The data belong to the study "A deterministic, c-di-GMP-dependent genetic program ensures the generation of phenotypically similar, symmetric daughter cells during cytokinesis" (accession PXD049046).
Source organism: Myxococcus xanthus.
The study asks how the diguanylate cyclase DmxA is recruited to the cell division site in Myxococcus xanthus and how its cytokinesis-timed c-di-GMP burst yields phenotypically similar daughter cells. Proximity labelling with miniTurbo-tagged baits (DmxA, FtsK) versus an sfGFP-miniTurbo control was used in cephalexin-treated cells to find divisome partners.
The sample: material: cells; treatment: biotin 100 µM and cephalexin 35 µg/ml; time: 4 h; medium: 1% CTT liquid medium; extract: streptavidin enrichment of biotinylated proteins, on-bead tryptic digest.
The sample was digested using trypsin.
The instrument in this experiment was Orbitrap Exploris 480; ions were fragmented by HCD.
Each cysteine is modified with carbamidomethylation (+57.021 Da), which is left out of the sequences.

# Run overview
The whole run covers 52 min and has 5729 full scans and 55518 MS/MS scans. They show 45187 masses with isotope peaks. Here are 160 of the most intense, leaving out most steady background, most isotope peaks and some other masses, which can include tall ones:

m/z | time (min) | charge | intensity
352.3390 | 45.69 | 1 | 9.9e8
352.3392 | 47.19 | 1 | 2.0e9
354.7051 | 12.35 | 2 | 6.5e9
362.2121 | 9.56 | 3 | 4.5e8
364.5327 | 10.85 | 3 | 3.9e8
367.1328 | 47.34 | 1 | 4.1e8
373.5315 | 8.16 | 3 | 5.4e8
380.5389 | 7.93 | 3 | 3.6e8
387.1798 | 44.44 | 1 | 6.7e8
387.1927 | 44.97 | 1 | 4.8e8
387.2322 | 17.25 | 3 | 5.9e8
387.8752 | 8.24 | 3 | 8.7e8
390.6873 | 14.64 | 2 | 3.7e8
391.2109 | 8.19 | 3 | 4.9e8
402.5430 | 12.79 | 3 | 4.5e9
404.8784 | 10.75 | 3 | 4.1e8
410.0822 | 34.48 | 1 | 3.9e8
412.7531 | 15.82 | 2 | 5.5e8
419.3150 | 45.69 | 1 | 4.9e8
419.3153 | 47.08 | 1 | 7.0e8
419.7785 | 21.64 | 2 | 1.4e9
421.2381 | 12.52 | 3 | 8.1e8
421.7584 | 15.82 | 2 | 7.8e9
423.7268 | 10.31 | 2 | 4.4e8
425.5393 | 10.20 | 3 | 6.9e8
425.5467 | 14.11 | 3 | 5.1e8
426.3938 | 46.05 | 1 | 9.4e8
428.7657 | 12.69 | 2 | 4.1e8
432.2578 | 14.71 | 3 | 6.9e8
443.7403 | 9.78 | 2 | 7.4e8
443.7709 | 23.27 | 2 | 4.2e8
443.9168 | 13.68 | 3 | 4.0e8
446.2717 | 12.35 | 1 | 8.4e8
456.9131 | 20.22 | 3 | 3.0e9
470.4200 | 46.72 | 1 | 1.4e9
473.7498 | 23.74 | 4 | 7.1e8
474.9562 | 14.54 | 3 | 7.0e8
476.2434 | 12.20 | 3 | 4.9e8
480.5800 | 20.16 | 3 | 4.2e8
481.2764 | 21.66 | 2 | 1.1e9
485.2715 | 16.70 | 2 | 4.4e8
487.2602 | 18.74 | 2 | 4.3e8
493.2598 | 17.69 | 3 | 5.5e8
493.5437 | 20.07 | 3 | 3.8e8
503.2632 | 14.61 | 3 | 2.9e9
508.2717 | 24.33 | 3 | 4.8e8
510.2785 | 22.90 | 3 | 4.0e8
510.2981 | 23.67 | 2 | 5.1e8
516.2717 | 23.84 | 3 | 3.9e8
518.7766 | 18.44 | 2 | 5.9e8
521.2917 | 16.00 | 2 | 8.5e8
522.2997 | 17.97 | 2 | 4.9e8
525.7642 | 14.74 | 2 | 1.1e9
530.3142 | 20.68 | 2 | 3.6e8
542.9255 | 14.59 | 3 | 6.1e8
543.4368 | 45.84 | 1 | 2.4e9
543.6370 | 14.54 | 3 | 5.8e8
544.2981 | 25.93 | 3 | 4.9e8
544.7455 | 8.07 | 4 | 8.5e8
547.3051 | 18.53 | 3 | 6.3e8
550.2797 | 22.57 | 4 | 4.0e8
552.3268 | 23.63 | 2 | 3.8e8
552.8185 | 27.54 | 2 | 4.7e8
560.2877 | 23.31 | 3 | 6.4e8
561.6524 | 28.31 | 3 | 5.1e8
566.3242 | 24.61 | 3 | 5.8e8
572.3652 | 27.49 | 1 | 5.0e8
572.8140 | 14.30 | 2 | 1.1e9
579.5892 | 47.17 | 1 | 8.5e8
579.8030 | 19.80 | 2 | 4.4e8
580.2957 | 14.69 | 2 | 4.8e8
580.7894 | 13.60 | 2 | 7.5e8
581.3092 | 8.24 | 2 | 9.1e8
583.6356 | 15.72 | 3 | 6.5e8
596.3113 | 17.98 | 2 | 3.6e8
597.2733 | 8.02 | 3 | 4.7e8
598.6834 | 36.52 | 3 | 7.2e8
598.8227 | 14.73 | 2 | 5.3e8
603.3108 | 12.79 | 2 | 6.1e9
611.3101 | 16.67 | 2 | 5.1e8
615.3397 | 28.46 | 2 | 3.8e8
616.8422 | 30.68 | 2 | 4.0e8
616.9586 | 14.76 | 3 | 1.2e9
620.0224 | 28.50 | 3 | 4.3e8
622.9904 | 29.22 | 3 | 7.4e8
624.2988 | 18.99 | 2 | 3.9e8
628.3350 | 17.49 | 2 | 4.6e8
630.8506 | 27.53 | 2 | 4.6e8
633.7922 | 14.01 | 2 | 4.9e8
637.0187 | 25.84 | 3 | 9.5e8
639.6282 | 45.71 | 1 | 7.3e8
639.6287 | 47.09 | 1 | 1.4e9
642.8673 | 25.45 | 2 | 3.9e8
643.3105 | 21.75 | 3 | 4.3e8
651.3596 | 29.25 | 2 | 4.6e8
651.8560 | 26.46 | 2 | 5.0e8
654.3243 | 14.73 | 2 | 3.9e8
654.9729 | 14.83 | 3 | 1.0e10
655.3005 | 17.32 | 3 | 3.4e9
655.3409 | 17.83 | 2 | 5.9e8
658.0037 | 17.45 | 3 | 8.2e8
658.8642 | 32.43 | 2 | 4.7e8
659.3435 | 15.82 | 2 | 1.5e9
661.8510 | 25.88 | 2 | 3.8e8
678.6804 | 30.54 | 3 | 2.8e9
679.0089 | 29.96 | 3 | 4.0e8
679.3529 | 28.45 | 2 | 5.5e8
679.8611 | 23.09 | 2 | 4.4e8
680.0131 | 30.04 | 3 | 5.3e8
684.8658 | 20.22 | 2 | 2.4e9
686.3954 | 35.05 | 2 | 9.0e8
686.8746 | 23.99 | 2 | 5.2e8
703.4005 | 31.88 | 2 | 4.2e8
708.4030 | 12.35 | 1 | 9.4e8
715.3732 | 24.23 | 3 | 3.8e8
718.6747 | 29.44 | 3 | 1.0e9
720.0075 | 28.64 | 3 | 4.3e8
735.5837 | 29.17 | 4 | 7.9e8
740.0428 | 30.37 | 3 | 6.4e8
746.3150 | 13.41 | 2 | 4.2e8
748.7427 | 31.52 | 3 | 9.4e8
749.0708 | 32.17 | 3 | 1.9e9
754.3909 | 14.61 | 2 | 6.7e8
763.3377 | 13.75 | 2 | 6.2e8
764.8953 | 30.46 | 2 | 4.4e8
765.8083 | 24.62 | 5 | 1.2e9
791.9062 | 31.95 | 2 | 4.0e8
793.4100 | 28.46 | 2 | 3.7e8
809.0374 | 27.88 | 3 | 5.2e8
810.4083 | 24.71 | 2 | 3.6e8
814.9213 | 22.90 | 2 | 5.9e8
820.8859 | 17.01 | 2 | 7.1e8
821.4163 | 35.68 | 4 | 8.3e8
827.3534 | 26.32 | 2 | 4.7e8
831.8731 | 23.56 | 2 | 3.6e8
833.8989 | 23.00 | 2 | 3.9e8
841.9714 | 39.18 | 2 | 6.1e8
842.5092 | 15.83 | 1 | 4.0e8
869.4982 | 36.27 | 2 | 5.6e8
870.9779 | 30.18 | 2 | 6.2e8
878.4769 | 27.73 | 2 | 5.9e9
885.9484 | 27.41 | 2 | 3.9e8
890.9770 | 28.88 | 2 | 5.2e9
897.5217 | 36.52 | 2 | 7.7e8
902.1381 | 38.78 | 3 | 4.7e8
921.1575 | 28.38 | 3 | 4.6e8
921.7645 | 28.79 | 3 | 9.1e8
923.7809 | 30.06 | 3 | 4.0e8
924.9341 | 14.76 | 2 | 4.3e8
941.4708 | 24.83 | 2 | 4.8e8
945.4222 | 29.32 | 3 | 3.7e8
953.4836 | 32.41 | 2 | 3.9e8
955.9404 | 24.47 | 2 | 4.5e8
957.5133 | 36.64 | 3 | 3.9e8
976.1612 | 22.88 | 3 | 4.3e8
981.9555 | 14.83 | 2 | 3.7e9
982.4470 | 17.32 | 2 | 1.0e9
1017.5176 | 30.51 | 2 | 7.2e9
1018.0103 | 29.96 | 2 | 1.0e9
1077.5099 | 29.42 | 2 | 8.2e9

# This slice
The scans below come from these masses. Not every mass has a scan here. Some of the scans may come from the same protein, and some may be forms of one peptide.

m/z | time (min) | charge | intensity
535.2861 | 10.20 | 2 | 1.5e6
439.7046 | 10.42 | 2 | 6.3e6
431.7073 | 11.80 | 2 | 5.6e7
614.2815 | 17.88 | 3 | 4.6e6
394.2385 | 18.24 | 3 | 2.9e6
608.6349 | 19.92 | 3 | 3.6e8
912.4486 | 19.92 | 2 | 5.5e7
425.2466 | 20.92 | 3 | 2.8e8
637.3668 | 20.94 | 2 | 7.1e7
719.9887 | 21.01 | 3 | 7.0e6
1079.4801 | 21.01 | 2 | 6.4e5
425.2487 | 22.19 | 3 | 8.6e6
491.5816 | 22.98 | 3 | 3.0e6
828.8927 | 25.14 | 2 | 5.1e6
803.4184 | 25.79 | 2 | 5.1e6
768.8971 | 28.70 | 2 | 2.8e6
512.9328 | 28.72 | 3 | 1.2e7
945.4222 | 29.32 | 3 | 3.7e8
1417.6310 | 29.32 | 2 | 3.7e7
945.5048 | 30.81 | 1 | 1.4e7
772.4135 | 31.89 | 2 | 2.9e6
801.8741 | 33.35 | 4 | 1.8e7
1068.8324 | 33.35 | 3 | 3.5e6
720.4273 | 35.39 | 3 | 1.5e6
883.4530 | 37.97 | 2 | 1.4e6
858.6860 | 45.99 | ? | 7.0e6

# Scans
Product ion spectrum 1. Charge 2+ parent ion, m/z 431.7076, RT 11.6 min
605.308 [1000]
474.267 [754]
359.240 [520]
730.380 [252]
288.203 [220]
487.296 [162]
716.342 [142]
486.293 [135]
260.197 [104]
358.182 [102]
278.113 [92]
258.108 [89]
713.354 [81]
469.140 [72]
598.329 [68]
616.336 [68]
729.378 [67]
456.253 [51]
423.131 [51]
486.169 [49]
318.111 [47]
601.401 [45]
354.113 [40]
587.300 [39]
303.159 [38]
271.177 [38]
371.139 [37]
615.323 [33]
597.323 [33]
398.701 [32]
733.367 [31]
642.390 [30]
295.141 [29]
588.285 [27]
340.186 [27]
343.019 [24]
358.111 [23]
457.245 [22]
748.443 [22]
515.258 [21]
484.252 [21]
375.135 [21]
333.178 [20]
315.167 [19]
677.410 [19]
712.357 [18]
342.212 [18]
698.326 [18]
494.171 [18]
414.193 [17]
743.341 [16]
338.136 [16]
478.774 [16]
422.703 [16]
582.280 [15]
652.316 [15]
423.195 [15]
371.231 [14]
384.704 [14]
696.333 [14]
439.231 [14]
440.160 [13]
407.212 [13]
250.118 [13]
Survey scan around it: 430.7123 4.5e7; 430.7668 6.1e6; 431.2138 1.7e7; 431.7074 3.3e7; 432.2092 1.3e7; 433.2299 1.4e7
Hits:
  EQMDALR - 99%
From: 2-oxoisovalerate dehydrogenase subunit alpha (MXAN_4564, Q1D3P1)
Fragment assignments:
| m/z | ion |
|---|---|
| 288.203 | y2 |
| 359.240 | y3 |
| 474.267 | y4 |
| 605.308 | y5 |
| 303.159 | y5(2+) |
| 733.367 | y6 |
| 258.108 | b2 |
| 271.177 | y2-NH3 |
| 342.212 | y3-NH3 |
| 456.253 | y4-H2O |
| 457.245 | y4-NH3 |
| 587.300 | y5-H2O |
| 588.285 | y5-NH3 |
| 716.342 | y6-NH3 |
| 358.182 | y6-H2O(2+) |
| 371.139 | b3-H2O |
| 486.169 | b4-H2O |
| 422.703 | p-H2O(2+) |
| 423.195 | p-NH3(2+) |
| 318.111 | int(MDA) |
| 375.135 | int(QMD) |

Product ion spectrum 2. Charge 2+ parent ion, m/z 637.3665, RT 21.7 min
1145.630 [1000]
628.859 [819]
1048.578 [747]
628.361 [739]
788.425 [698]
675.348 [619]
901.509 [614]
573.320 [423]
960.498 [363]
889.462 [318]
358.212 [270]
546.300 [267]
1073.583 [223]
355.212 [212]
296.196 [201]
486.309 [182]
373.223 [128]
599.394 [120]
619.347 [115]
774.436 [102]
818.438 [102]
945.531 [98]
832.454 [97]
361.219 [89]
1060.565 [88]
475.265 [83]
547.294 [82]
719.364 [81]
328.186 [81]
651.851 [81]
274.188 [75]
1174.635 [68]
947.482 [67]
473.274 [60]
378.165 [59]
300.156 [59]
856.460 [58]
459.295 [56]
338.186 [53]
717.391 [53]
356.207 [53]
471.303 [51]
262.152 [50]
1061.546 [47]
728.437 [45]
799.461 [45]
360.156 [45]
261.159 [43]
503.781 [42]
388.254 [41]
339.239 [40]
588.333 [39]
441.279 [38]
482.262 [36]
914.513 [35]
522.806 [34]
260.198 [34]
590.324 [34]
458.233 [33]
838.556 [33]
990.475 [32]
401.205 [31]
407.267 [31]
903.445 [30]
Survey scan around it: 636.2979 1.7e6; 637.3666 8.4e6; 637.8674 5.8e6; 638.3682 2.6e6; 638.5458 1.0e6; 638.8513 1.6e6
Hits:
  KPFLLEANVSR - 99%
From: 2-oxoisovalerate dehydrogenase subunit alpha (MXAN_4564, Q1D3P1)
Fragment assignments:
| m/z | ion |
|---|---|
| 262.152 | y2 |
| 361.219 | y3 |
| 475.265 | y4 |
| 546.300 | y5 |
| 675.348 | y6 |
| 788.425 | y7 |
| 901.509 | y8 |
| 1048.578 | y9 |
| 1145.630 | y10 |
| 573.320 | y10(2+) |
| 373.223 | b3 |
| 486.309 | b4 |
| 599.394 | b5 |
| 728.437 | b6 |
| 799.461 | b7 |
| 458.233 | y4-NH3 |
| 355.212 | b3-H2O |
| 356.207 | b6-NH3(2+) |
| 628.361 | p-H2O(2+) |
| 628.859 | p-NH3(2+) |
| 261.159 | int(FL) |
| 358.212 | int(PFL) |

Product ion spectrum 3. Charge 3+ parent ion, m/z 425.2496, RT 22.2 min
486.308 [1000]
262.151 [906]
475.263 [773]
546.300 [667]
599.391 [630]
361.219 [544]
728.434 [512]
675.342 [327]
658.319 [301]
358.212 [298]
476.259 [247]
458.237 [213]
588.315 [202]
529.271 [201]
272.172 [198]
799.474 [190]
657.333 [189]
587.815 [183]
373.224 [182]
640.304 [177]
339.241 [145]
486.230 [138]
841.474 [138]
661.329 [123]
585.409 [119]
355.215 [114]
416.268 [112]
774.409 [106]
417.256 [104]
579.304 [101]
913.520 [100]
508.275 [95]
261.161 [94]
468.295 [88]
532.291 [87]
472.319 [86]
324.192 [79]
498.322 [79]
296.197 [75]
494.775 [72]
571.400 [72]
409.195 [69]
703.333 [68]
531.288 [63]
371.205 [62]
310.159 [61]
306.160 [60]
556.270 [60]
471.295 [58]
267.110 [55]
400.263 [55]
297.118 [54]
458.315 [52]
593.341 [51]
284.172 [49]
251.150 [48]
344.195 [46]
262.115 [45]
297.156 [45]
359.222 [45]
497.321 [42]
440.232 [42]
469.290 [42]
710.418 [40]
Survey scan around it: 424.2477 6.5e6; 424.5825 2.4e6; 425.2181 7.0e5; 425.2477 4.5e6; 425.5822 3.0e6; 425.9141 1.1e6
The same neutral mass as scan 2, in a different charge state. The peaks in common include scan 2's b5, b6, b7, y2, y3, y4, y5 and y6.
Hits:
  KPFLLEANVSR - 90%
From: 2-oxoisovalerate dehydrogenase subunit alpha (MXAN_4564, Q1D3P1)
Fragment assignments:
| m/z | ion |
|---|---|
| 262.151 | y2 |
| 361.219 | y3 |
| 475.263 | y4 |
| 546.300 | y5 |
| 675.342 | y6 |
| 373.224 | b3 |
| 486.308 | b4 |
| 599.391 | b5 |
| 728.434 | b6 |
| 799.474 | b7 |
| 913.520 | b8 |
| 344.195 | y3-NH3 |
| 458.237 | y4-NH3 |
| 529.271 | y5-NH3 |
| 657.333 | y6-H2O |
| 658.319 | y6-NH3 |
| 355.215 | b3-H2O |
| 468.295 | b4-H2O |
| 710.418 | b6-H2O |
| 458.315 | a4 |
| 571.400 | a5 |
| 261.161 | int(FL) |
| 358.212 | int(PFL) |
| 471.295 | int(PFLL) |

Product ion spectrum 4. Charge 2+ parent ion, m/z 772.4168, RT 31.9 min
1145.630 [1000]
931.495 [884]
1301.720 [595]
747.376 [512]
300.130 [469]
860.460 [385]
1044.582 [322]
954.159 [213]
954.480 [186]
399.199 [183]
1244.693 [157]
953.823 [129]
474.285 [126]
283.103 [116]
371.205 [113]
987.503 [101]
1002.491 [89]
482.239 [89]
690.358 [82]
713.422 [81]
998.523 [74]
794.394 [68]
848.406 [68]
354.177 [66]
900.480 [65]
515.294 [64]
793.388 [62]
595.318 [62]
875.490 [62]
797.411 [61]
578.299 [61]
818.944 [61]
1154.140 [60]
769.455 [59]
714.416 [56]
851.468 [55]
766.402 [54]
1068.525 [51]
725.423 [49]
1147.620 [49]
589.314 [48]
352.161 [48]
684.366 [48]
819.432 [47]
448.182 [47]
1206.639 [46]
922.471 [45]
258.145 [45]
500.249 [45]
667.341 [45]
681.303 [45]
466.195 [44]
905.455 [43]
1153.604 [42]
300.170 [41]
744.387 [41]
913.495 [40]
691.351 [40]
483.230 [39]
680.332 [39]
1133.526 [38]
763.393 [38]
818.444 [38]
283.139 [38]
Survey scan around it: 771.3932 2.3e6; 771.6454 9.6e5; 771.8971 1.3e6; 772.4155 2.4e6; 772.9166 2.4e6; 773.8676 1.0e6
Hits:
  NQGVTIALGTDWLR - 99%
From: Amidohydrolase family protein (HNV28_31570, A0A7Y4IP80)
Fragment assignments:
| m/z | ion |
|---|---|
| 474.285 | y3 |
| 589.314 | y4 |
| 690.358 | y5 |
| 747.376 | y6 |
| 860.460 | y7 |
| 931.495 | y8 |
| 1044.582 | y9 |
| 1145.630 | y10 |
| 1244.693 | y11 |
| 1301.720 | y12 |
| 300.130 | b3 |
| 399.199 | b4 |
| 500.249 | b5 |
| 684.366 | b7 |
| 913.495 | y8-H2O |
| 283.103 | b3-NH3 |
| 482.239 | b5-H2O |
| 595.318 | b6-H2O |
| 667.341 | b7-NH3 |
| 371.205 | a4 |
| 258.145 | int(GVT) |
| 300.170 | int(WL) |

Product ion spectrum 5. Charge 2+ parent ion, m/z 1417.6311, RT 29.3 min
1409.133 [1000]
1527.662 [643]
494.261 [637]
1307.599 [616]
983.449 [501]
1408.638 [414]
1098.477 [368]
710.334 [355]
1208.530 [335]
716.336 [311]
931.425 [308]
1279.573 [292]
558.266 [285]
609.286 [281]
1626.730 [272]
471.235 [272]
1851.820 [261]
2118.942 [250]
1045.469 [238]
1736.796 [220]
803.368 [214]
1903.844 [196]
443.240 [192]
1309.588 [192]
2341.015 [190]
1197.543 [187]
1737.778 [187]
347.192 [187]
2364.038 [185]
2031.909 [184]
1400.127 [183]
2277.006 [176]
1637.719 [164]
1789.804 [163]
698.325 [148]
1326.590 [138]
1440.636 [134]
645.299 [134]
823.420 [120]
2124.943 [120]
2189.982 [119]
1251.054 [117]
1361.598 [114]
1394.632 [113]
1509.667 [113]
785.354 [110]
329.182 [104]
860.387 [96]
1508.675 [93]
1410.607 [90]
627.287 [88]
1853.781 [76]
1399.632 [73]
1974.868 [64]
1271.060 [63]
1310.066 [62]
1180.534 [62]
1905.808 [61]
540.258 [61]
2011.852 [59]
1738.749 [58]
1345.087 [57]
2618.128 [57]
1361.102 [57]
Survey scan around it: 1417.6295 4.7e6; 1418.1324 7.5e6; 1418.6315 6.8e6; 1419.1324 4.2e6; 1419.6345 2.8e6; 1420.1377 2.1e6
Hits:
  LYGHSSASGANYVSNEVDCLTDFEAK - 99%
From: 2-oxoisovalerate dehydrogenase subunit alpha (MXAN_4564, Q1D3P1)
Fragment assignments:
| m/z | ion |
|---|---|
| 347.192 | y3 |
| 494.261 | y4 |
| 609.286 | y5 |
| 710.334 | y6 |
| 823.420 | y7 |
| 983.449 | y8 |
| 1098.477 | y9 |
| 1197.543 | y10 |
| 1326.590 | y11 |
| 1440.636 | y12 |
| 1527.662 | y13 |
| 1626.730 | y14 |
| 1789.804 | y15 |
| 1903.844 | y16 |
| 1974.868 | y17 |
| 2031.909 | y18 |
| 2118.942 | y19 |
| 2189.982 | y20 |
| 2277.006 | y21 |
| 2364.038 | y22 |
| 1251.054 | y23(2+) |
| 1279.573 | y24(2+) |
| 1361.102 | y25(2+) |
| 471.235 | b4 |
| 558.266 | b5 |
| 645.299 | b6 |
| 716.336 | b7 |
| 803.368 | b8 |
| 860.387 | b9 |
| 931.425 | b10 |
| 1045.469 | b11 |
| 1208.530 | b12 |
| 1307.599 | b13 |
| 1394.632 | b14 |
| 1508.675 | b15 |
| 1637.719 | b16 |
| 1736.796 | b17 |
| 1851.820 | b18 |
| 2011.852 | b19 |
| 2124.943 | b20 |
| 2341.015 | b22 |
| 329.182 | y3-H2O |
| 1180.534 | y10-NH3 |
| 1509.667 | y13-H2O |
| 1271.060 | y24-NH3(2+) |
| 540.258 | b5-H2O |
| 627.287 | b6-H2O |
| 698.325 | b7-H2O |
| 785.354 | b8-H2O |
| 443.240 | a4 |
| 1408.638 | p-H2O(2+) |
| 1409.133 | p-NH3(2+) |
| 1361.598 | y25(2+) iso1 |

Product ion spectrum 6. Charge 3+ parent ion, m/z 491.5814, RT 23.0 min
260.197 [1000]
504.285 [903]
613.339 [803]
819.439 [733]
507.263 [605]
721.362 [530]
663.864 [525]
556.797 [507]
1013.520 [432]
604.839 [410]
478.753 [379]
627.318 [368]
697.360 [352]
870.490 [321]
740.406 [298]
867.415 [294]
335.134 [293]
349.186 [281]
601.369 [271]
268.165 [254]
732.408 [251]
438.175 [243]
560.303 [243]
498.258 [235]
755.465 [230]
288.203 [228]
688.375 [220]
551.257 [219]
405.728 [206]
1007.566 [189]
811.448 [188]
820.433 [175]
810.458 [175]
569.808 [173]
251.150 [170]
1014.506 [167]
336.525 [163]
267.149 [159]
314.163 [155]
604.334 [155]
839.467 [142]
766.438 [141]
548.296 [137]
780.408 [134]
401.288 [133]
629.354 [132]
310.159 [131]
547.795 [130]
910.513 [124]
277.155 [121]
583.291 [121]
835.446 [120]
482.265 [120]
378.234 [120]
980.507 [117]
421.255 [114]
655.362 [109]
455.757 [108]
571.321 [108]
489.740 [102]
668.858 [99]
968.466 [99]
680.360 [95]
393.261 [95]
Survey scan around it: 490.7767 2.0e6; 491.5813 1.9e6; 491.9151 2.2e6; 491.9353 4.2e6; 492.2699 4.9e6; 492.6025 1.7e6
Hits:
  NGYMPAVIHSIDR - 99%
From: Cell filamentation protein Fic (BHS09_14400, A0A4Y6D5P7)
Fragment assignments:
| m/z | ion |
|---|---|
| 627.318 | y5 |
| 314.163 | y5(2+) |
| 740.406 | y6 |
| 839.467 | y7 |
| 910.513 | y8 |
| 455.757 | y8(2+) |
| 1007.566 | y9 |
| 504.285 | y9(2+) |
| 569.808 | y10(2+) |
| 335.134 | b3 |
| 583.291 | b11-H2O(2+) |
Apparently also in the isolation window: FTLVGHSMGGQLVK (3+), giving y6 601.369, y7 732.408, y8 819.439, y10 1013.520

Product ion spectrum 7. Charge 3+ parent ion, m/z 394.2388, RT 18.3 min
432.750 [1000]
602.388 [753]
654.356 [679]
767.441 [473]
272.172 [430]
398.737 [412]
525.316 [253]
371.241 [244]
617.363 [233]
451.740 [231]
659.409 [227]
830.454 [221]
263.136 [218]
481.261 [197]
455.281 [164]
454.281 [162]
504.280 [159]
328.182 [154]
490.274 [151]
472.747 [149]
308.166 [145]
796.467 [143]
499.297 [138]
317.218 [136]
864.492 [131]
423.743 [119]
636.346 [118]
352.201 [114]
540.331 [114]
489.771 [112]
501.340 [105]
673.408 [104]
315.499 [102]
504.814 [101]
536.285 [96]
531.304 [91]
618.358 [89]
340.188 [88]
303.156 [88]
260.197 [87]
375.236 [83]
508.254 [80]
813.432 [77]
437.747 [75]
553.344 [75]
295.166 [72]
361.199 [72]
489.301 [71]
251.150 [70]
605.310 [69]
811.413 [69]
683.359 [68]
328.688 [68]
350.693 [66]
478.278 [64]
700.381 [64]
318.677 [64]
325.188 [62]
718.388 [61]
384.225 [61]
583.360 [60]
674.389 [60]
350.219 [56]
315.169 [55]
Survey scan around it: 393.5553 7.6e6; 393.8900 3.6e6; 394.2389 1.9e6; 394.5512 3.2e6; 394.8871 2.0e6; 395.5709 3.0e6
Hits:
  TAVIHGIGLTAK - 99%
From: Amidohydrolase family protein (HNV28_31570, A0A7Y4IP80)
Fragment assignments:
| m/z | ion |
|---|---|
| 489.301 | y5 |
| 602.388 | y6 |
| 659.409 | y7 |
| 796.467 | y8 |
| 398.737 | y8(2+) |
| 455.281 | y9(2+) |
| 504.814 | y10(2+) |
| 540.331 | y11(2+) |
Apparently also in the isolation window: SLNPLEAHGLK (3+), giving y2 260.197, b3 315.169, y3 317.218, y4 454.281, y5 525.316, y6 654.356, y7 767.441, y8 864.492

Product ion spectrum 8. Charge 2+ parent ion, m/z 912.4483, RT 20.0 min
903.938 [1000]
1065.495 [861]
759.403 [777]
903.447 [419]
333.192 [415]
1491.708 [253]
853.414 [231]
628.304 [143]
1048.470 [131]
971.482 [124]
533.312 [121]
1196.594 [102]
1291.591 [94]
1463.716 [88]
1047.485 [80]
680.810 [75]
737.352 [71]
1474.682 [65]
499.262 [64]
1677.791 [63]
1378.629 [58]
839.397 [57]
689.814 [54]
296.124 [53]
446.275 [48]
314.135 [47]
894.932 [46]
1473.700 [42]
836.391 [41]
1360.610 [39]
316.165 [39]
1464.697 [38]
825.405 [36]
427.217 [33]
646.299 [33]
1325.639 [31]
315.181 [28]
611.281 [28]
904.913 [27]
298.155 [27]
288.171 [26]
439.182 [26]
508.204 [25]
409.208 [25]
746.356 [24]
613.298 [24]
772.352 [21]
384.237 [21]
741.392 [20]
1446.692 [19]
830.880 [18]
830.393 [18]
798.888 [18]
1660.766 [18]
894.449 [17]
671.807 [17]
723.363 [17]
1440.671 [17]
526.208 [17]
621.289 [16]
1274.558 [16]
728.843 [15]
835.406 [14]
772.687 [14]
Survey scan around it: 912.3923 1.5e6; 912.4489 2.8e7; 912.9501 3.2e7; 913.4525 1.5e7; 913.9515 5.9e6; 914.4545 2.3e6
Hits:
  QVRDEPQPDPESIWK - 99%
From: 2-oxoisovalerate dehydrogenase subunit alpha (MXAN_4564, Q1D3P1)
Fragment assignments:
| m/z | ion |
|---|---|
| 333.192 | y2 |
| 446.275 | y3 |
| 533.312 | y4 |
| 759.403 | y6 |
| 971.482 | y8 |
| 1196.594 | y10 |
| 1325.639 | y11 |
| 1440.671 | y12 |
| 798.888 | y13(2+) |
| 384.237 | b3 |
| 499.262 | b4 |
| 628.304 | b5 |
| 853.414 | b7 |
| 1065.495 | b9 |
| 1291.591 | b11 |
| 646.299 | b11(2+) |
| 1378.629 | b12 |
| 689.814 | b12(2+) |
| 1491.708 | b13 |
| 746.356 | b13(2+) |
| 1677.791 | b14 |
| 839.397 | b14(2+) |
| 315.181 | y2-H2O |
| 316.165 | y2-NH3 |
| 741.392 | y6-H2O |
| 611.281 | b5-NH3 |
| 835.406 | b7-H2O |
| 836.391 | b7-NH3 |
| 1047.485 | b9-H2O |
| 1048.470 | b9-NH3 |
| 1274.558 | b11-NH3 |
| 1360.610 | b12-H2O |
| 680.810 | b12-H2O(2+) |
| 1473.700 | b13-H2O |
| 1474.682 | b13-NH3 |
| 737.352 | b13-H2O(2+) |
| 1660.766 | b14-NH3 |
| 830.393 | b14-H2O(2+) |
| 830.880 | b14-NH3(2+) |
| 1463.716 | a13 |
| 903.447 | p-H2O(2+) |
| 903.938 | p-NH3(2+) |
| 296.124 | int(PES-H2O) |
| 314.135 | int(PES) |
| 427.217 | int(PESI) |
| 439.182 | int(PDPE) |
| 613.298 | int(PESIW) |

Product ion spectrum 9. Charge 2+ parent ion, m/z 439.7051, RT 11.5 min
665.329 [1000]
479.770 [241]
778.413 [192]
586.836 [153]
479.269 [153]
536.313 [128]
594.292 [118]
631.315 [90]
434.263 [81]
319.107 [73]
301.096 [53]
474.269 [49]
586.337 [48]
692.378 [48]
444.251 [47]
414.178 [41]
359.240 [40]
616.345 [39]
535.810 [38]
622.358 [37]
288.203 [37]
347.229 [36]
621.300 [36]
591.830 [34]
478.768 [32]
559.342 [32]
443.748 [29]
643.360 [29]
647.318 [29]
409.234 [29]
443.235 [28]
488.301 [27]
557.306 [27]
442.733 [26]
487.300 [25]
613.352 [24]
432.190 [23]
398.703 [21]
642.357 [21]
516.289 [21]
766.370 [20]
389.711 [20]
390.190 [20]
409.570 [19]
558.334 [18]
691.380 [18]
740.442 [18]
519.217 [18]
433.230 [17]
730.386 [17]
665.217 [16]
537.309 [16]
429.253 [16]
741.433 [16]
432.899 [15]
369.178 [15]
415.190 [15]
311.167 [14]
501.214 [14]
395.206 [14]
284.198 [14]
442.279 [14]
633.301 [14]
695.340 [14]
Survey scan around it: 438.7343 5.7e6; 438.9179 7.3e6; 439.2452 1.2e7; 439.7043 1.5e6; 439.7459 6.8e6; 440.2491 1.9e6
Compared with scan 1, the neutral mass is about 16.00 Da heavier. Shared peaks include that scan's y2, y3 and y4. Shifted by that mass: scan 1's y5 to 621.300.
Hits:
  EQM[Oxidation]DALR - 90%
From: 2-oxoisovalerate dehydrogenase subunit alpha (MXAN_4564, Q1D3P1)
Fragment assignments:
| m/z | ion |
|---|---|
| 288.203 | y2 |
| 359.240 | y3 |
| 474.269 | y4 |
| 621.300 | y5 |
| 557.306 | y5-CH4SO |
Apparently also in the isolation window: VIACSLSK (2+), giving b3 284.198, y3 347.229, y4 434.263, y5 594.292, y6 665.329, y7 778.413

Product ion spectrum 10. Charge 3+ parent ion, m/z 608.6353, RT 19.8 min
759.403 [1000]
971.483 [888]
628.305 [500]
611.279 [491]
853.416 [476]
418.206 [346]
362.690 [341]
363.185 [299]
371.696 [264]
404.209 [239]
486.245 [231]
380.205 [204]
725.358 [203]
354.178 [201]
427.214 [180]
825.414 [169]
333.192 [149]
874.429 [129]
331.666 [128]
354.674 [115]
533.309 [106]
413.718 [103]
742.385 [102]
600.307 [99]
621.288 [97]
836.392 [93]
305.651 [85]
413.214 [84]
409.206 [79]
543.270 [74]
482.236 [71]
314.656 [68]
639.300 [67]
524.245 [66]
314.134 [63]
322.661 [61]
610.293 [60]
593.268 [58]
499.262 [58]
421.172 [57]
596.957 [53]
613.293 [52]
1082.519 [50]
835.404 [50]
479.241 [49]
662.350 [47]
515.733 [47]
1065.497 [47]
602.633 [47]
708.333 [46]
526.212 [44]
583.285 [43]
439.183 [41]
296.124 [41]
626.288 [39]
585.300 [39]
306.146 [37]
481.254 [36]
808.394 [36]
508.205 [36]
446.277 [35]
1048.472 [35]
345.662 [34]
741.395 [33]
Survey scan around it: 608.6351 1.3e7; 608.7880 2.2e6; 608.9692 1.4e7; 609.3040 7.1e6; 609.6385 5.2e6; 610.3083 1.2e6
Same neutral mass as scan 8, in a different charge state and at about the same time. Shared peaks include scan 8's b5, b7, b9, y2, y3, y4, y6 and y8.
Hits:
  QVRDEPQPDPESIWK - 99%
From: 2-oxoisovalerate dehydrogenase subunit alpha (MXAN_4564, Q1D3P1)
Fragment assignments:
| m/z | ion |
|---|---|
| 333.192 | y2 |
| 446.277 | y3 |
| 533.309 | y4 |
| 662.350 | y5 |
| 759.403 | y6 |
| 380.205 | y6(2+) |
| 874.429 | y7 |
| 971.483 | y8 |
| 486.245 | y8(2+) |
| 499.262 | b4 |
| 628.305 | b5 |
| 314.656 | b5(2+) |
| 725.358 | b6 |
| 363.185 | b6(2+) |
| 853.416 | b7 |
| 427.214 | b7(2+) |
| 1065.497 | b9 |
| 741.395 | y6-H2O |
| 371.696 | y6-NH3(2+) |
| 1082.519 | y9-NH3 |
| 481.254 | b4-H2O |
| 482.236 | b4-NH3 |
| 610.293 | b5-H2O |
| 611.279 | b5-NH3 |
| 305.651 | b5-H2O(2+) |
| 306.146 | b5-NH3(2+) |
| 708.333 | b6-NH3 |
| 354.178 | b6-H2O(2+) |
| 835.404 | b7-H2O |
| 836.392 | b7-NH3 |
| 418.206 | b7-H2O(2+) |
| 1048.472 | b9-NH3 |
| 524.245 | b9-H2O(2+) |
| 600.307 | a5 |
| 602.633 | p-H2O(3+) |
| 296.124 | int(PES-H2O) |
| 314.134 | int(PES) |
| 439.183 | int(PDPE) |
| 526.212 | int(PDPES) |
| 639.300 | int(PDPESI) |

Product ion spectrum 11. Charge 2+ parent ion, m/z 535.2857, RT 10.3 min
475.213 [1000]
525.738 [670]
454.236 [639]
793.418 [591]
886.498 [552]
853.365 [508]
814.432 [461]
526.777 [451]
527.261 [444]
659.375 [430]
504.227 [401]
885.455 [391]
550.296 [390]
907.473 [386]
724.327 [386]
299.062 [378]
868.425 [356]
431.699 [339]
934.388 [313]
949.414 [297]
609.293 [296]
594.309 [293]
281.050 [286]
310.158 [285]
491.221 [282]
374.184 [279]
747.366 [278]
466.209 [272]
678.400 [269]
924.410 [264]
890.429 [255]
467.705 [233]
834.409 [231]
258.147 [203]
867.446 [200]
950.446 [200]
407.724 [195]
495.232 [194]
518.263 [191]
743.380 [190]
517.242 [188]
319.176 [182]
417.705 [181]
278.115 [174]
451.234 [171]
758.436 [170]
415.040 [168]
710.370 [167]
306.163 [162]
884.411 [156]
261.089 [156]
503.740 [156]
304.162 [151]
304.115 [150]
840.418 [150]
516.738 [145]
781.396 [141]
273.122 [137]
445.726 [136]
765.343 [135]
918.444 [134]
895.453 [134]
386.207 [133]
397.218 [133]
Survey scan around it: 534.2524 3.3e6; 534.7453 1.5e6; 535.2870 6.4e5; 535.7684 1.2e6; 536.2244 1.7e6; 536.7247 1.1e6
Hits:
  AIAASASPPER - 90%
From: Amidase (BHS09_23960, A0AAE6KTW9)
Fragment assignments:
| m/z | ion |
|---|---|
| 304.162 | y2 |
| 743.380 | y7 |
| 885.455 | y9 |
| 895.453 | b10 |
| 867.446 | y9-H2O |
| 868.425 | y9-NH3 |
| 526.777 | p-NH3(2+) |

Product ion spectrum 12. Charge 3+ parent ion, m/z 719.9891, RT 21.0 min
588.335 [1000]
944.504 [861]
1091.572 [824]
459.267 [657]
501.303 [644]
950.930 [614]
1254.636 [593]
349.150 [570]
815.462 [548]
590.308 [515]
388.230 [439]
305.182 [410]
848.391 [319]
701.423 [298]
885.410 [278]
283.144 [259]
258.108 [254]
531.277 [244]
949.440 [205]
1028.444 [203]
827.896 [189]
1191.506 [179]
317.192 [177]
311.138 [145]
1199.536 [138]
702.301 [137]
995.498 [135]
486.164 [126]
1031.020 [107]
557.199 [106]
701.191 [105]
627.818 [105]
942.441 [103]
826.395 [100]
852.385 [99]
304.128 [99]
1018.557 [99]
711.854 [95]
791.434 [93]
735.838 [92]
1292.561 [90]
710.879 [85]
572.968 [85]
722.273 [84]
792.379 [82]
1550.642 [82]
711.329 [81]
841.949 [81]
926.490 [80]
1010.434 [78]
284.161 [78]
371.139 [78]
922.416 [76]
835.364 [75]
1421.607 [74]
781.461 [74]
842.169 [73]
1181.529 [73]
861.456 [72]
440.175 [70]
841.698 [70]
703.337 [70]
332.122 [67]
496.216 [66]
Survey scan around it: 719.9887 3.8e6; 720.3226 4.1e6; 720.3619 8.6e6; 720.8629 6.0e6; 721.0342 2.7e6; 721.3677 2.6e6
Hits:
  EQMDALRN[Deamidated]SYTEEMAAAAR - 99%
From: 2-oxoisovalerate dehydrogenase subunit alpha (MXAN_4564, Q1D3P1)
Fragment assignments:
| m/z | ion |
|---|---|
| 317.192 | y3 |
| 388.230 | y4 |
| 459.267 | y5 |
| 590.308 | y6 |
| 848.391 | y8 |
| 949.440 | y9 |
| 1199.536 | y11 |
| 735.838 | y13(2+) |
| 792.379 | y14(2+) |
| 827.896 | y15(2+) |
| 885.410 | y16(2+) |
| 950.930 | y17(2+) |
| 258.108 | b2 |
| 1181.529 | y11-H2O |
| 371.139 | b3-H2O |
| 486.164 | b4-H2O |
| 557.199 | b5-H2O |
| 1028.444 | b9-H2O |
| 1191.506 | b10-H2O |
| 1292.561 | b11-H2O |
| 1421.607 | b12-H2O |
| 1550.642 | b13-H2O |

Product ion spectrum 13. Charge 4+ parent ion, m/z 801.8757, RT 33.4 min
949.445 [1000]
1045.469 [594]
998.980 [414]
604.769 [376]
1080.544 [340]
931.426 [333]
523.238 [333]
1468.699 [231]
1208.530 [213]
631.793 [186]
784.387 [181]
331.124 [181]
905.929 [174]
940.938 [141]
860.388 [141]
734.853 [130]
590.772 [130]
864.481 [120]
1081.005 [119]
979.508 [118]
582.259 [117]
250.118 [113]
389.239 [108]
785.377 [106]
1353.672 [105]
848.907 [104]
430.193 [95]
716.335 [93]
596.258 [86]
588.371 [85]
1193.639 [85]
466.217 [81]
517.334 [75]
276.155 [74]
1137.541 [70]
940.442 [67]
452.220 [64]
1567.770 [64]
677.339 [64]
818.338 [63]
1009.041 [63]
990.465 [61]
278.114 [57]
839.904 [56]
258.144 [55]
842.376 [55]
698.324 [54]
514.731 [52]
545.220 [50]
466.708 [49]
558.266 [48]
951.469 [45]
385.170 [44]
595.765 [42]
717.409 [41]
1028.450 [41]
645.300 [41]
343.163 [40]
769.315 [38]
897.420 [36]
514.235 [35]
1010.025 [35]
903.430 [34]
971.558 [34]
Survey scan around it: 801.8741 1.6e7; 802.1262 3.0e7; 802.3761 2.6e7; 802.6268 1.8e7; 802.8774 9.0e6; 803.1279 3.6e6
Relative to scan 5, the neutral mass is about 370.23 Da heavier. Shared peaks include that scan's b5, b6, b7, b9, b10, b11 and b12. Moved by the same mass: scan 5's y3 to 717.409 (y6 here), y4 to 864.481 (y7 here), y5 to 979.508 (y8 here), y7 to 1193.639 (y10 here), y8 to 1353.672 (y11 here).
Hits:
  LYGHSSASGANYVSNEVDCLTDFEAKLEK - 99%
From: 2-oxoisovalerate dehydrogenase subunit alpha (MXAN_4564, Q1D3P1)
Fragment assignments:
| m/z | ion |
|---|---|
| 276.155 | y2 |
| 389.239 | y3 |
| 517.334 | y4 |
| 588.371 | y5 |
| 717.409 | y6 |
| 864.481 | y7 |
| 979.508 | y8 |
| 1193.639 | y10 |
| 1353.672 | y11 |
| 677.339 | y11(2+) |
| 1468.699 | y12 |
| 734.853 | y12(2+) |
| 1567.770 | y13 |
| 784.387 | y13(2+) |
| 848.907 | y14(2+) |
| 905.929 | y15(2+) |
| 949.445 | y16(2+) |
| 998.980 | y17(2+) |
| 1137.541 | y19(2+) |
| 558.266 | b5 |
| 645.300 | b6 |
| 716.335 | b7 |
| 860.388 | b9 |
| 931.426 | b10 |
| 466.217 | b10(2+) |
| 1045.469 | b11 |
| 523.238 | b11(2+) |
| 1208.530 | b12 |
| 604.769 | b12(2+) |
| 258.144 | y2-H2O |
| 839.904 | y14-H2O(2+) |
| 897.420 | y15-NH3(2+) |
| 940.442 | y16-H2O(2+) |
| 940.938 | y16-NH3(2+) |
| 990.465 | y17-NH3(2+) |
| 698.324 | b7-H2O |
| 842.376 | b9-H2O |
| 1028.450 | b11-NH3 |
| 514.235 | b11-H2O(2+) |
| 595.765 | b12-H2O(2+) |
| 596.258 | b12-NH3(2+) |
| 903.430 | a10 |
| 250.118 | int(NY-CO) |
| 278.114 | int(NY) |
| 331.124 | int(SNE) |
| 343.163 | int(NEV) |
| 430.193 | int(VSNE) |

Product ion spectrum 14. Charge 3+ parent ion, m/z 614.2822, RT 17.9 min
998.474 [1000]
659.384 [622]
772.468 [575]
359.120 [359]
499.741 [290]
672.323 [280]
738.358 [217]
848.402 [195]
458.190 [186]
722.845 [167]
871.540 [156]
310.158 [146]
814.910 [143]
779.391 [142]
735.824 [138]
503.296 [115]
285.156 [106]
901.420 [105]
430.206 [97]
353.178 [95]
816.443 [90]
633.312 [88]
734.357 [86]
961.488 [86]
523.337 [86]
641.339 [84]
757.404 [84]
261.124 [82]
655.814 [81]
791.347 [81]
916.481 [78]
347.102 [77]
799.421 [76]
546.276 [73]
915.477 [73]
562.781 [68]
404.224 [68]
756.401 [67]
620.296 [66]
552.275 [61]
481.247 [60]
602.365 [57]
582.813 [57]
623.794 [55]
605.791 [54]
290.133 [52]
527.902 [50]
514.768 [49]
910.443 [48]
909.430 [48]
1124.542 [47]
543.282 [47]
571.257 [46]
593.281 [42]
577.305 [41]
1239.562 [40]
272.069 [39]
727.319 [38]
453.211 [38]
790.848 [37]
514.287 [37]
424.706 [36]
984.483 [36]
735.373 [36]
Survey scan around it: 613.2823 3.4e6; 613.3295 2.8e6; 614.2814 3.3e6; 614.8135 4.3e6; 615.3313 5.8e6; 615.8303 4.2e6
Hits:
  ELQCADYLNTSHYAR - 99%
From: Amidohydrolase family protein (HNV28_31570, A0A7Y4IP80)
Fragment assignments:
| m/z | ion |
|---|---|
| 546.276 | y4 |
| 633.312 | y5 |
| 734.357 | y6 |
| 848.402 | y7 |
| 424.706 | y7(2+) |
| 961.488 | y8 |
| 481.247 | y8(2+) |
| 1124.542 | y9 |
| 562.781 | y9(2+) |
| 1239.562 | y10 |
| 620.296 | y10(2+) |
| 655.814 | y11(2+) |
| 735.824 | y12(2+) |
| 727.319 | y12-NH3(2+) |
| 790.848 | y13-H2O(2+) |
| 791.347 | y13-NH3(2+) |
| 353.178 | b3-H2O |
Apparently also in the isolation window: TKPYWVYDR (2+), giving y3 453.211, y4 552.275, y5 738.358, y6 901.420, y7 998.474

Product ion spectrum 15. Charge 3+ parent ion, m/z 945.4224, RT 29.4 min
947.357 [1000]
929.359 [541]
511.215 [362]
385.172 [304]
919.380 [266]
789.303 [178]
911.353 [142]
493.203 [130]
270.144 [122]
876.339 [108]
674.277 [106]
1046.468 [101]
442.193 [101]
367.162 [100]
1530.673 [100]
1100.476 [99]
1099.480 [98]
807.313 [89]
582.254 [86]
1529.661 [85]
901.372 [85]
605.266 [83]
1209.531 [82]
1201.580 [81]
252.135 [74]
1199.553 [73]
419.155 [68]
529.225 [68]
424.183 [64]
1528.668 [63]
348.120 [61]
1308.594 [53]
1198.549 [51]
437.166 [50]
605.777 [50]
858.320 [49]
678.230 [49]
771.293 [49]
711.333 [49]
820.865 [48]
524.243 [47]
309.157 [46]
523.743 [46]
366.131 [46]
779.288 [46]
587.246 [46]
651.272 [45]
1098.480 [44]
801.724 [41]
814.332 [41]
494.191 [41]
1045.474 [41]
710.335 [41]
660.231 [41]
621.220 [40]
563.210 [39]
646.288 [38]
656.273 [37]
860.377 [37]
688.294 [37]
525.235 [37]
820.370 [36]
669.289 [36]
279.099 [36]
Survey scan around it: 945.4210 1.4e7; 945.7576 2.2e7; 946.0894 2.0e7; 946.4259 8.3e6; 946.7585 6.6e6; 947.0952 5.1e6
The same neutral mass as scan 5, at another charge and at about the same time. Recurring here: scan 5's b9, b11, y6 and y9.
Hits:
  LYGHSSASGANYVSNEVDCLTDFEAK - 60%
From: 2-oxoisovalerate dehydrogenase subunit alpha (MXAN_4564, Q1D3P1), if the peptide is right
Fragment assignments:
| m/z | ion |
|---|---|
| 710.335 | y6 |
| 1098.480 | y9 |
| 860.377 | b9 |
| 1045.474 | b11 |
| 1308.594 | y11-H2O |

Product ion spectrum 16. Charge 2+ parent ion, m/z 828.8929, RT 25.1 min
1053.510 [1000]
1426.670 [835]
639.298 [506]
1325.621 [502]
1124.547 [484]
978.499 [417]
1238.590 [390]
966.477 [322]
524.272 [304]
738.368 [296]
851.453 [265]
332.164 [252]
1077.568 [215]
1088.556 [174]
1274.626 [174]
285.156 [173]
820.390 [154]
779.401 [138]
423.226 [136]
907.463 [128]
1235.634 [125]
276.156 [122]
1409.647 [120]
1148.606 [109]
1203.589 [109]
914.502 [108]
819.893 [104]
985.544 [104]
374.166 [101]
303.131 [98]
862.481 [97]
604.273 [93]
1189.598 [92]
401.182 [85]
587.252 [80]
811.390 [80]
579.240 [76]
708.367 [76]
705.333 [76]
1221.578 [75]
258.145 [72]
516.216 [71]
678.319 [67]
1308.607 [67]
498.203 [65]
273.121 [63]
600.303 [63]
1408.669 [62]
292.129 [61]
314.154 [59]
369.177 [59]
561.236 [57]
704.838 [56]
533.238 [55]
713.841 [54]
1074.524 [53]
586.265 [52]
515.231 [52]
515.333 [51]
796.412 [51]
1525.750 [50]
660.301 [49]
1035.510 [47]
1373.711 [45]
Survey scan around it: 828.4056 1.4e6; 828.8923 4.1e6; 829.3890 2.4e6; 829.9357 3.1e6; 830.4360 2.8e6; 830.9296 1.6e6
Hits:
  MVTSNASDLVDTFEK - 99%
From: Amidohydrolase family protein (HNV28_31570, A0A7Y4IP80)
Fragment assignments:
| m/z | ion |
|---|---|
| 276.156 | y2 |
| 423.226 | y3 |
| 524.272 | y4 |
| 639.298 | y5 |
| 738.368 | y6 |
| 851.453 | y7 |
| 966.477 | y8 |
| 1053.510 | y9 |
| 1124.547 | y10 |
| 1238.590 | y11 |
| 1325.621 | y12 |
| 1426.670 | y13 |
| 713.841 | y13(2+) |
| 1525.750 | y14 |
| 332.164 | b3 |
| 533.238 | b5 |
| 604.273 | b6 |
| 258.145 | y2-H2O |
| 1308.607 | y12-NH3 |
| 1408.669 | y13-H2O |
| 1409.647 | y13-NH3 |
| 704.838 | y13-H2O(2+) |
| 314.154 | b3-H2O |
| 401.182 | b4-H2O |
| 515.231 | b5-H2O |
| 516.216 | b5-NH3 |
| 586.265 | b6-H2O |
| 587.252 | b6-NH3 |
| 819.893 | p-H2O(2+) |
| 273.121 | int(SNA) |
| 303.131 | int(TSN) |
| 374.166 | int(TSNA) |
| 705.333 | y13-H2O(2+) iso1 |
| 820.390 | p-H2O(2+) iso1 |

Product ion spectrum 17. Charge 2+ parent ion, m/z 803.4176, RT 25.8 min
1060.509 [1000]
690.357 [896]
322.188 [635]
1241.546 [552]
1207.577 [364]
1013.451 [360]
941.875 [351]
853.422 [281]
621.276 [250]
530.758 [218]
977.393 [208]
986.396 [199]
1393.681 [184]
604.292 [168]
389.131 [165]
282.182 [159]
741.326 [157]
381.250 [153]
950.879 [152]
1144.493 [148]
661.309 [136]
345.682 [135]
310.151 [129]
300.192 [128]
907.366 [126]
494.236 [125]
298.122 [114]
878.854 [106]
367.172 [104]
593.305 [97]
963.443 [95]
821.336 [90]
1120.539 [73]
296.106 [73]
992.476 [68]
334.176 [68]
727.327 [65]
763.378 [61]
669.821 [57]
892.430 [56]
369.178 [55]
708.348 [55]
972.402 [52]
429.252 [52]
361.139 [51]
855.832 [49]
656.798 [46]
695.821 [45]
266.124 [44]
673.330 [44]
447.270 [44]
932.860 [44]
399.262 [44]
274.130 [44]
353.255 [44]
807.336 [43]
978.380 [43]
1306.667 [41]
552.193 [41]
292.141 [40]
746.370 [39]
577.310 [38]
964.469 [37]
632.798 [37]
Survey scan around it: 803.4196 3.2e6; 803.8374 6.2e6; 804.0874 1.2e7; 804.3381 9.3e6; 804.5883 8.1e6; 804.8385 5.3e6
Hits:
  LVSVFPAEEQTMVR - 99%
From: Type IV pili twitching motility protein PilT (BHS09_02025, A0AAE6FV31)
Fragment assignments:
| m/z | ion |
|---|---|
| 763.378 | y6 |
| 1060.509 | y9 |
| 530.758 | y9(2+) |
| 1207.577 | y10 |
| 604.292 | y10(2+) |
| 1393.681 | y12 |
| 300.192 | b3 |
| 399.262 | b4 |
| 282.182 | b3-H2O |
| 381.250 | b4-H2O |
| 334.176 | int(SVF) |
Apparently also in the isolation window: ATHGPLMFHQSGGCCDGSAPMCYPVGDFR (4+), giving b3 310.151, y2 322.188, b4 367.172, y4 494.236, b6 577.310, y5 593.305, y6 690.357, b7 708.348, y7 853.422, b9 992.476, y8 1013.451, b10 1120.539, y9 1144.493, y10 1241.546

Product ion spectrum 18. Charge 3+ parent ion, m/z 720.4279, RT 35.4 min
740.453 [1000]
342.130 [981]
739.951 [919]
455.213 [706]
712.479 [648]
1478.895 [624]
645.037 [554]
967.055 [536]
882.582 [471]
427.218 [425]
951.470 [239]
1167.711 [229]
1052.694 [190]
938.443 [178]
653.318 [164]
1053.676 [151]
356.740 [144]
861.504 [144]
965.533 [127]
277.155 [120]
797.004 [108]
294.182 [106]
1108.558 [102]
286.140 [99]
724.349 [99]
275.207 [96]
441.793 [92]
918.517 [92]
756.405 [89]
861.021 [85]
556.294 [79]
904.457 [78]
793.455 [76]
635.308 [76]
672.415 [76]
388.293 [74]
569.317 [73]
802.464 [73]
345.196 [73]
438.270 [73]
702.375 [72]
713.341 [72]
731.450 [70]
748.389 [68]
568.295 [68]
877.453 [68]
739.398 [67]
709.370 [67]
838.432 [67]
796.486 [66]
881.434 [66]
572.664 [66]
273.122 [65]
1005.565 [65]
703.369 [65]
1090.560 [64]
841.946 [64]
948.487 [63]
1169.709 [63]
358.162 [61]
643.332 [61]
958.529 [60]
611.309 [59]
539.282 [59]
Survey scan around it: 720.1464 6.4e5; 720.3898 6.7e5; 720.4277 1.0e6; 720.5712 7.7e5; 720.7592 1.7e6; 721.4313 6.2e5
Hits:
  IIPDEIPTIDGLGLPQVLKK - 99%
From: Type IV pili twitching motility protein PilT (BHS09_02025, A0AAE6FV31)
Fragment assignments:
| m/z | ion |
|---|---|
| 275.207 | y2 |
| 388.293 | y3 |
| 712.479 | y6 |
| 356.740 | y6(2+) |
| 882.582 | y8 |
| 441.793 | y8(2+) |
| 1052.694 | y10 |
| 1167.711 | y11 |
| 1478.895 | y14 |
| 739.951 | y14(2+) |
| 796.486 | y15(2+) |
| 861.021 | y16(2+) |
| 918.517 | y17(2+) |
| 967.055 | y18(2+) |
| 645.037 | y18(3+) |
| 568.295 | b5 |
| 731.450 | y14-NH3(2+) |
| 958.529 | y18-NH3(2+) |
| 286.140 | int(IDG) |
| 342.130 | int(PDE) |
| 358.162 | int(DEI) |
| 427.218 | int(PTID) |
| 438.270 | int(LPQV) |
| 455.213 | int(IPDE) |
| 653.318 | int(PDEIPT) |
| 740.453 | y14(2+) iso1 |

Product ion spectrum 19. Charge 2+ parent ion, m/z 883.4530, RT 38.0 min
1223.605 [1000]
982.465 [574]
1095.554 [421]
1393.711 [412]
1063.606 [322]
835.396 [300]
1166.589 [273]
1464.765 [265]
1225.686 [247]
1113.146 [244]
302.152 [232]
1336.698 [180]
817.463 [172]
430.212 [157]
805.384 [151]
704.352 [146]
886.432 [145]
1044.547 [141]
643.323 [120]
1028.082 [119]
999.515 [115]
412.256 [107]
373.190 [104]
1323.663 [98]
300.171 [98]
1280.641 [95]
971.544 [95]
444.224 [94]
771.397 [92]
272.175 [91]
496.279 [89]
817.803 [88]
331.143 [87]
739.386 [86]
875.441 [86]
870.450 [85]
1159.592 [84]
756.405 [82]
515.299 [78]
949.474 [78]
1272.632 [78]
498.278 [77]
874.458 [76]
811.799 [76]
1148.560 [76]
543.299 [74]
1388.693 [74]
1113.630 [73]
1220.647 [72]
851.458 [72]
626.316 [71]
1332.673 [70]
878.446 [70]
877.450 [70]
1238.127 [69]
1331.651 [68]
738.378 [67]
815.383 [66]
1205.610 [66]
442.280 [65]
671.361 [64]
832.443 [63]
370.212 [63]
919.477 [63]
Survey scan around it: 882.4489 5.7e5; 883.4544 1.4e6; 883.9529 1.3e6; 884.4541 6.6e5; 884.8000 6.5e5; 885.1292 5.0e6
Hits:
  MAVAGLGALFMTEEGIR - 99%
From: Uncharacterized protein (MXAN_3802, Q1D5T9)
Fragment assignments:
| m/z | ion |
|---|---|
| 704.352 | y6 |
| 835.396 | y7 |
| 982.465 | y8 |
| 1095.554 | y9 |
| 1166.589 | y10 |
| 1223.605 | y11 |
| 1336.698 | y12 |
| 1393.711 | y13 |
| 1464.765 | y14 |
| 302.152 | b3 |
| 373.190 | b4 |
| 430.212 | b5 |
| 543.299 | b6 |
| 671.361 | b8 |
| 1148.560 | y10-H2O |
| 1205.610 | y11-H2O |
| 1044.547 | b11-H2O |
| 515.299 | a6 |
| 874.458 | p-H2O(2+) |

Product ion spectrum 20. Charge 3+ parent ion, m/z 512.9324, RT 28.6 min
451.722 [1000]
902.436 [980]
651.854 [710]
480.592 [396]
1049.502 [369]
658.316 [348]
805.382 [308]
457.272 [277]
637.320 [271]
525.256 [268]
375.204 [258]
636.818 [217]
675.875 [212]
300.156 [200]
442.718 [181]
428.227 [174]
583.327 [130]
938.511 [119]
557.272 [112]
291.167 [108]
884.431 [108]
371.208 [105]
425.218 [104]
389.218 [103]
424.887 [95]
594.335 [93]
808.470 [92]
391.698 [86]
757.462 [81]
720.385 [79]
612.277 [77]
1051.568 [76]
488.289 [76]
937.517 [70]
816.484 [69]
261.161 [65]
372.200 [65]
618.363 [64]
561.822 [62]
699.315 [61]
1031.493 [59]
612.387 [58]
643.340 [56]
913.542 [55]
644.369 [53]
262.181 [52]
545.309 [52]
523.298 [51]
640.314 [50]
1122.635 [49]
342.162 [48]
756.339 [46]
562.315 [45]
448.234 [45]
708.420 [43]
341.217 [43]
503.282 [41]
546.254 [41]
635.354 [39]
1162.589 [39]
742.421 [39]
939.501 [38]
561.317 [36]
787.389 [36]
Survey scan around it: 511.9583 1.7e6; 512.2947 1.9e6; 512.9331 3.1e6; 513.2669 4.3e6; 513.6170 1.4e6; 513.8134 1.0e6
Hits:
  FVQIFPFTEHSGK - 99%
From: Cell filamentation protein Fic (BHS09_14400, A0A4Y6D5P7)
Fragment assignments:
| m/z | ion |
|---|---|
| 291.167 | y3 |
| 428.227 | y4 |
| 557.272 | y5 |
| 658.316 | y6 |
| 805.382 | y7 |
| 902.436 | y8 |
| 451.722 | y8(2+) |
| 1049.502 | y9 |
| 525.256 | y9(2+) |
| 1162.589 | y10 |
| 375.204 | b3 |
| 488.289 | b4 |
| 635.354 | b5 |
| 884.431 | y8-H2O |
| 442.718 | y8-H2O(2+) |
| 1031.493 | y9-H2O |
| 636.818 | y11-H2O(2+) |
| 637.320 | y11-NH3(2+) |
| 261.161 | int(IF) |
| 341.217 | int(VQI) |
| 389.218 | int(QIF) |
| 612.277 | int(PFTEH) |
Apparently also in the isolation window: AIDLALETLAGYRK (3+), giving b3 300.156, y4 523.298, y5 594.335, y7 808.470

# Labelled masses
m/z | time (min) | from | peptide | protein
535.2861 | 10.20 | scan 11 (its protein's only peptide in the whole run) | AIAASASPPER | Amidase (A0AAE6KTW9) (rests on one peptide)
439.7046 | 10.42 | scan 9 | EQM[Oxidation]DALR | 2-oxoisovalerate dehydrogenase subunit alpha (Q1D3P1)
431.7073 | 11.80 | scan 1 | EQMDALR | 2-oxoisovalerate dehydrogenase subunit alpha (Q1D3P1)
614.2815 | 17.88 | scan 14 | ELQCADYLNTSHYAR | Amidohydrolase family protein (A0A7Y4IP80)
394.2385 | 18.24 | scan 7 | TAVIHGIGLTAK | Amidohydrolase family protein (A0A7Y4IP80)
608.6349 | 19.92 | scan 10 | QVRDEPQPDPESIWK | 2-oxoisovalerate dehydrogenase subunit alpha (Q1D3P1)
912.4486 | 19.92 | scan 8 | QVRDEPQPDPESIWK | 2-oxoisovalerate dehydrogenase subunit alpha (Q1D3P1)
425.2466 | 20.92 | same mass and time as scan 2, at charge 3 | KPFLLEANVSR | 2-oxoisovalerate dehydrogenase subunit alpha (Q1D3P1)
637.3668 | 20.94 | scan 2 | KPFLLEANVSR | 2-oxoisovalerate dehydrogenase subunit alpha (Q1D3P1)
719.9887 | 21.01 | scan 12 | EQMDALRN[Deamidated]SYTEEMAAAAR | 2-oxoisovalerate dehydrogenase subunit alpha (Q1D3P1)
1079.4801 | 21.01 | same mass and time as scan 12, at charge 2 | EQMDALRN[Deamidated]SYTEEMAAAAR | 2-oxoisovalerate dehydrogenase subunit alpha (Q1D3P1)
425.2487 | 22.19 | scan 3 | KPFLLEANVSR | 2-oxoisovalerate dehydrogenase subunit alpha (Q1D3P1)
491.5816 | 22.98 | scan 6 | NGYMPAVIHSIDR | Cell filamentation protein Fic (A0A4Y6D5P7)
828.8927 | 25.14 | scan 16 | MVTSNASDLVDTFEK | Amidohydrolase family protein (A0A7Y4IP80)
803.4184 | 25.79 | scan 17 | LVSVFPAEEQTMVR | Type IV pili twitching motility protein PilT (A0AAE6FV31)
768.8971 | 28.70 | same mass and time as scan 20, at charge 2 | FVQIFPFTEHSGK | Cell filamentation protein Fic (A0A4Y6D5P7)
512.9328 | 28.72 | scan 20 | FVQIFPFTEHSGK | Cell filamentation protein Fic (A0A4Y6D5P7)
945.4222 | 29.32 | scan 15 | LYGHSSASGANYVSNEVDCLTDFEAK (uncertain) | 2-oxoisovalerate dehydrogenase subunit alpha (Q1D3P1), if the peptide is right
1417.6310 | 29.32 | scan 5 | LYGHSSASGANYVSNEVDCLTDFEAK | 2-oxoisovalerate dehydrogenase subunit alpha (Q1D3P1)
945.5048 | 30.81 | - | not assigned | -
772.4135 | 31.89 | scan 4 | NQGVTIALGTDWLR | Amidohydrolase family protein (A0A7Y4IP80)
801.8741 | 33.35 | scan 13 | LYGHSSASGANYVSNEVDCLTDFEAKLEK | 2-oxoisovalerate dehydrogenase subunit alpha (Q1D3P1)
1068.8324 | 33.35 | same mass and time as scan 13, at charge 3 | LYGHSSASGANYVSNEVDCLTDFEAKLEK | 2-oxoisovalerate dehydrogenase subunit alpha (Q1D3P1)
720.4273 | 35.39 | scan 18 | IIPDEIPTIDGLGLPQVLKK | Type IV pili twitching motility protein PilT (A0AAE6FV31)
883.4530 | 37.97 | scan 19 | MAVAGLGALFMTEEGIR | Uncharacterized protein (Q1D5T9)
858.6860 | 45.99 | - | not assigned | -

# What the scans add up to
- Scans 1, 2, 3, 5, 8, 9, 10, 12 and 13: 6 peptides of 2-oxoisovalerate dehydrogenase subunit alpha (MXAN_4564, Q1D3P1). These scans cover residues 250-289 and 296-329 of its 336 residues. Scan 15 may belong here too.
- Scans 4, 7, 14 and 16: 4 peptides of Amidohydrolase family protein (HNV28_31570, A0A7Y4IP80). These scans cover residues 347-358, 392-405, 414-428 and 438-452 of its 1500 residues.
- Scans 6 and 20: 2 peptides of Cell filamentation protein Fic (BHS09_14400, A0A4Y6D5P7). These scans cover residues 198-210 and 223-235 of its 280 residues.
- Scans 17 and 18: 2 peptides of Type IV pili twitching motility protein PilT (BHS09_02025, A0AAE6FV31). These scans cover residues 109-128 and 251-264 of its 364 residues.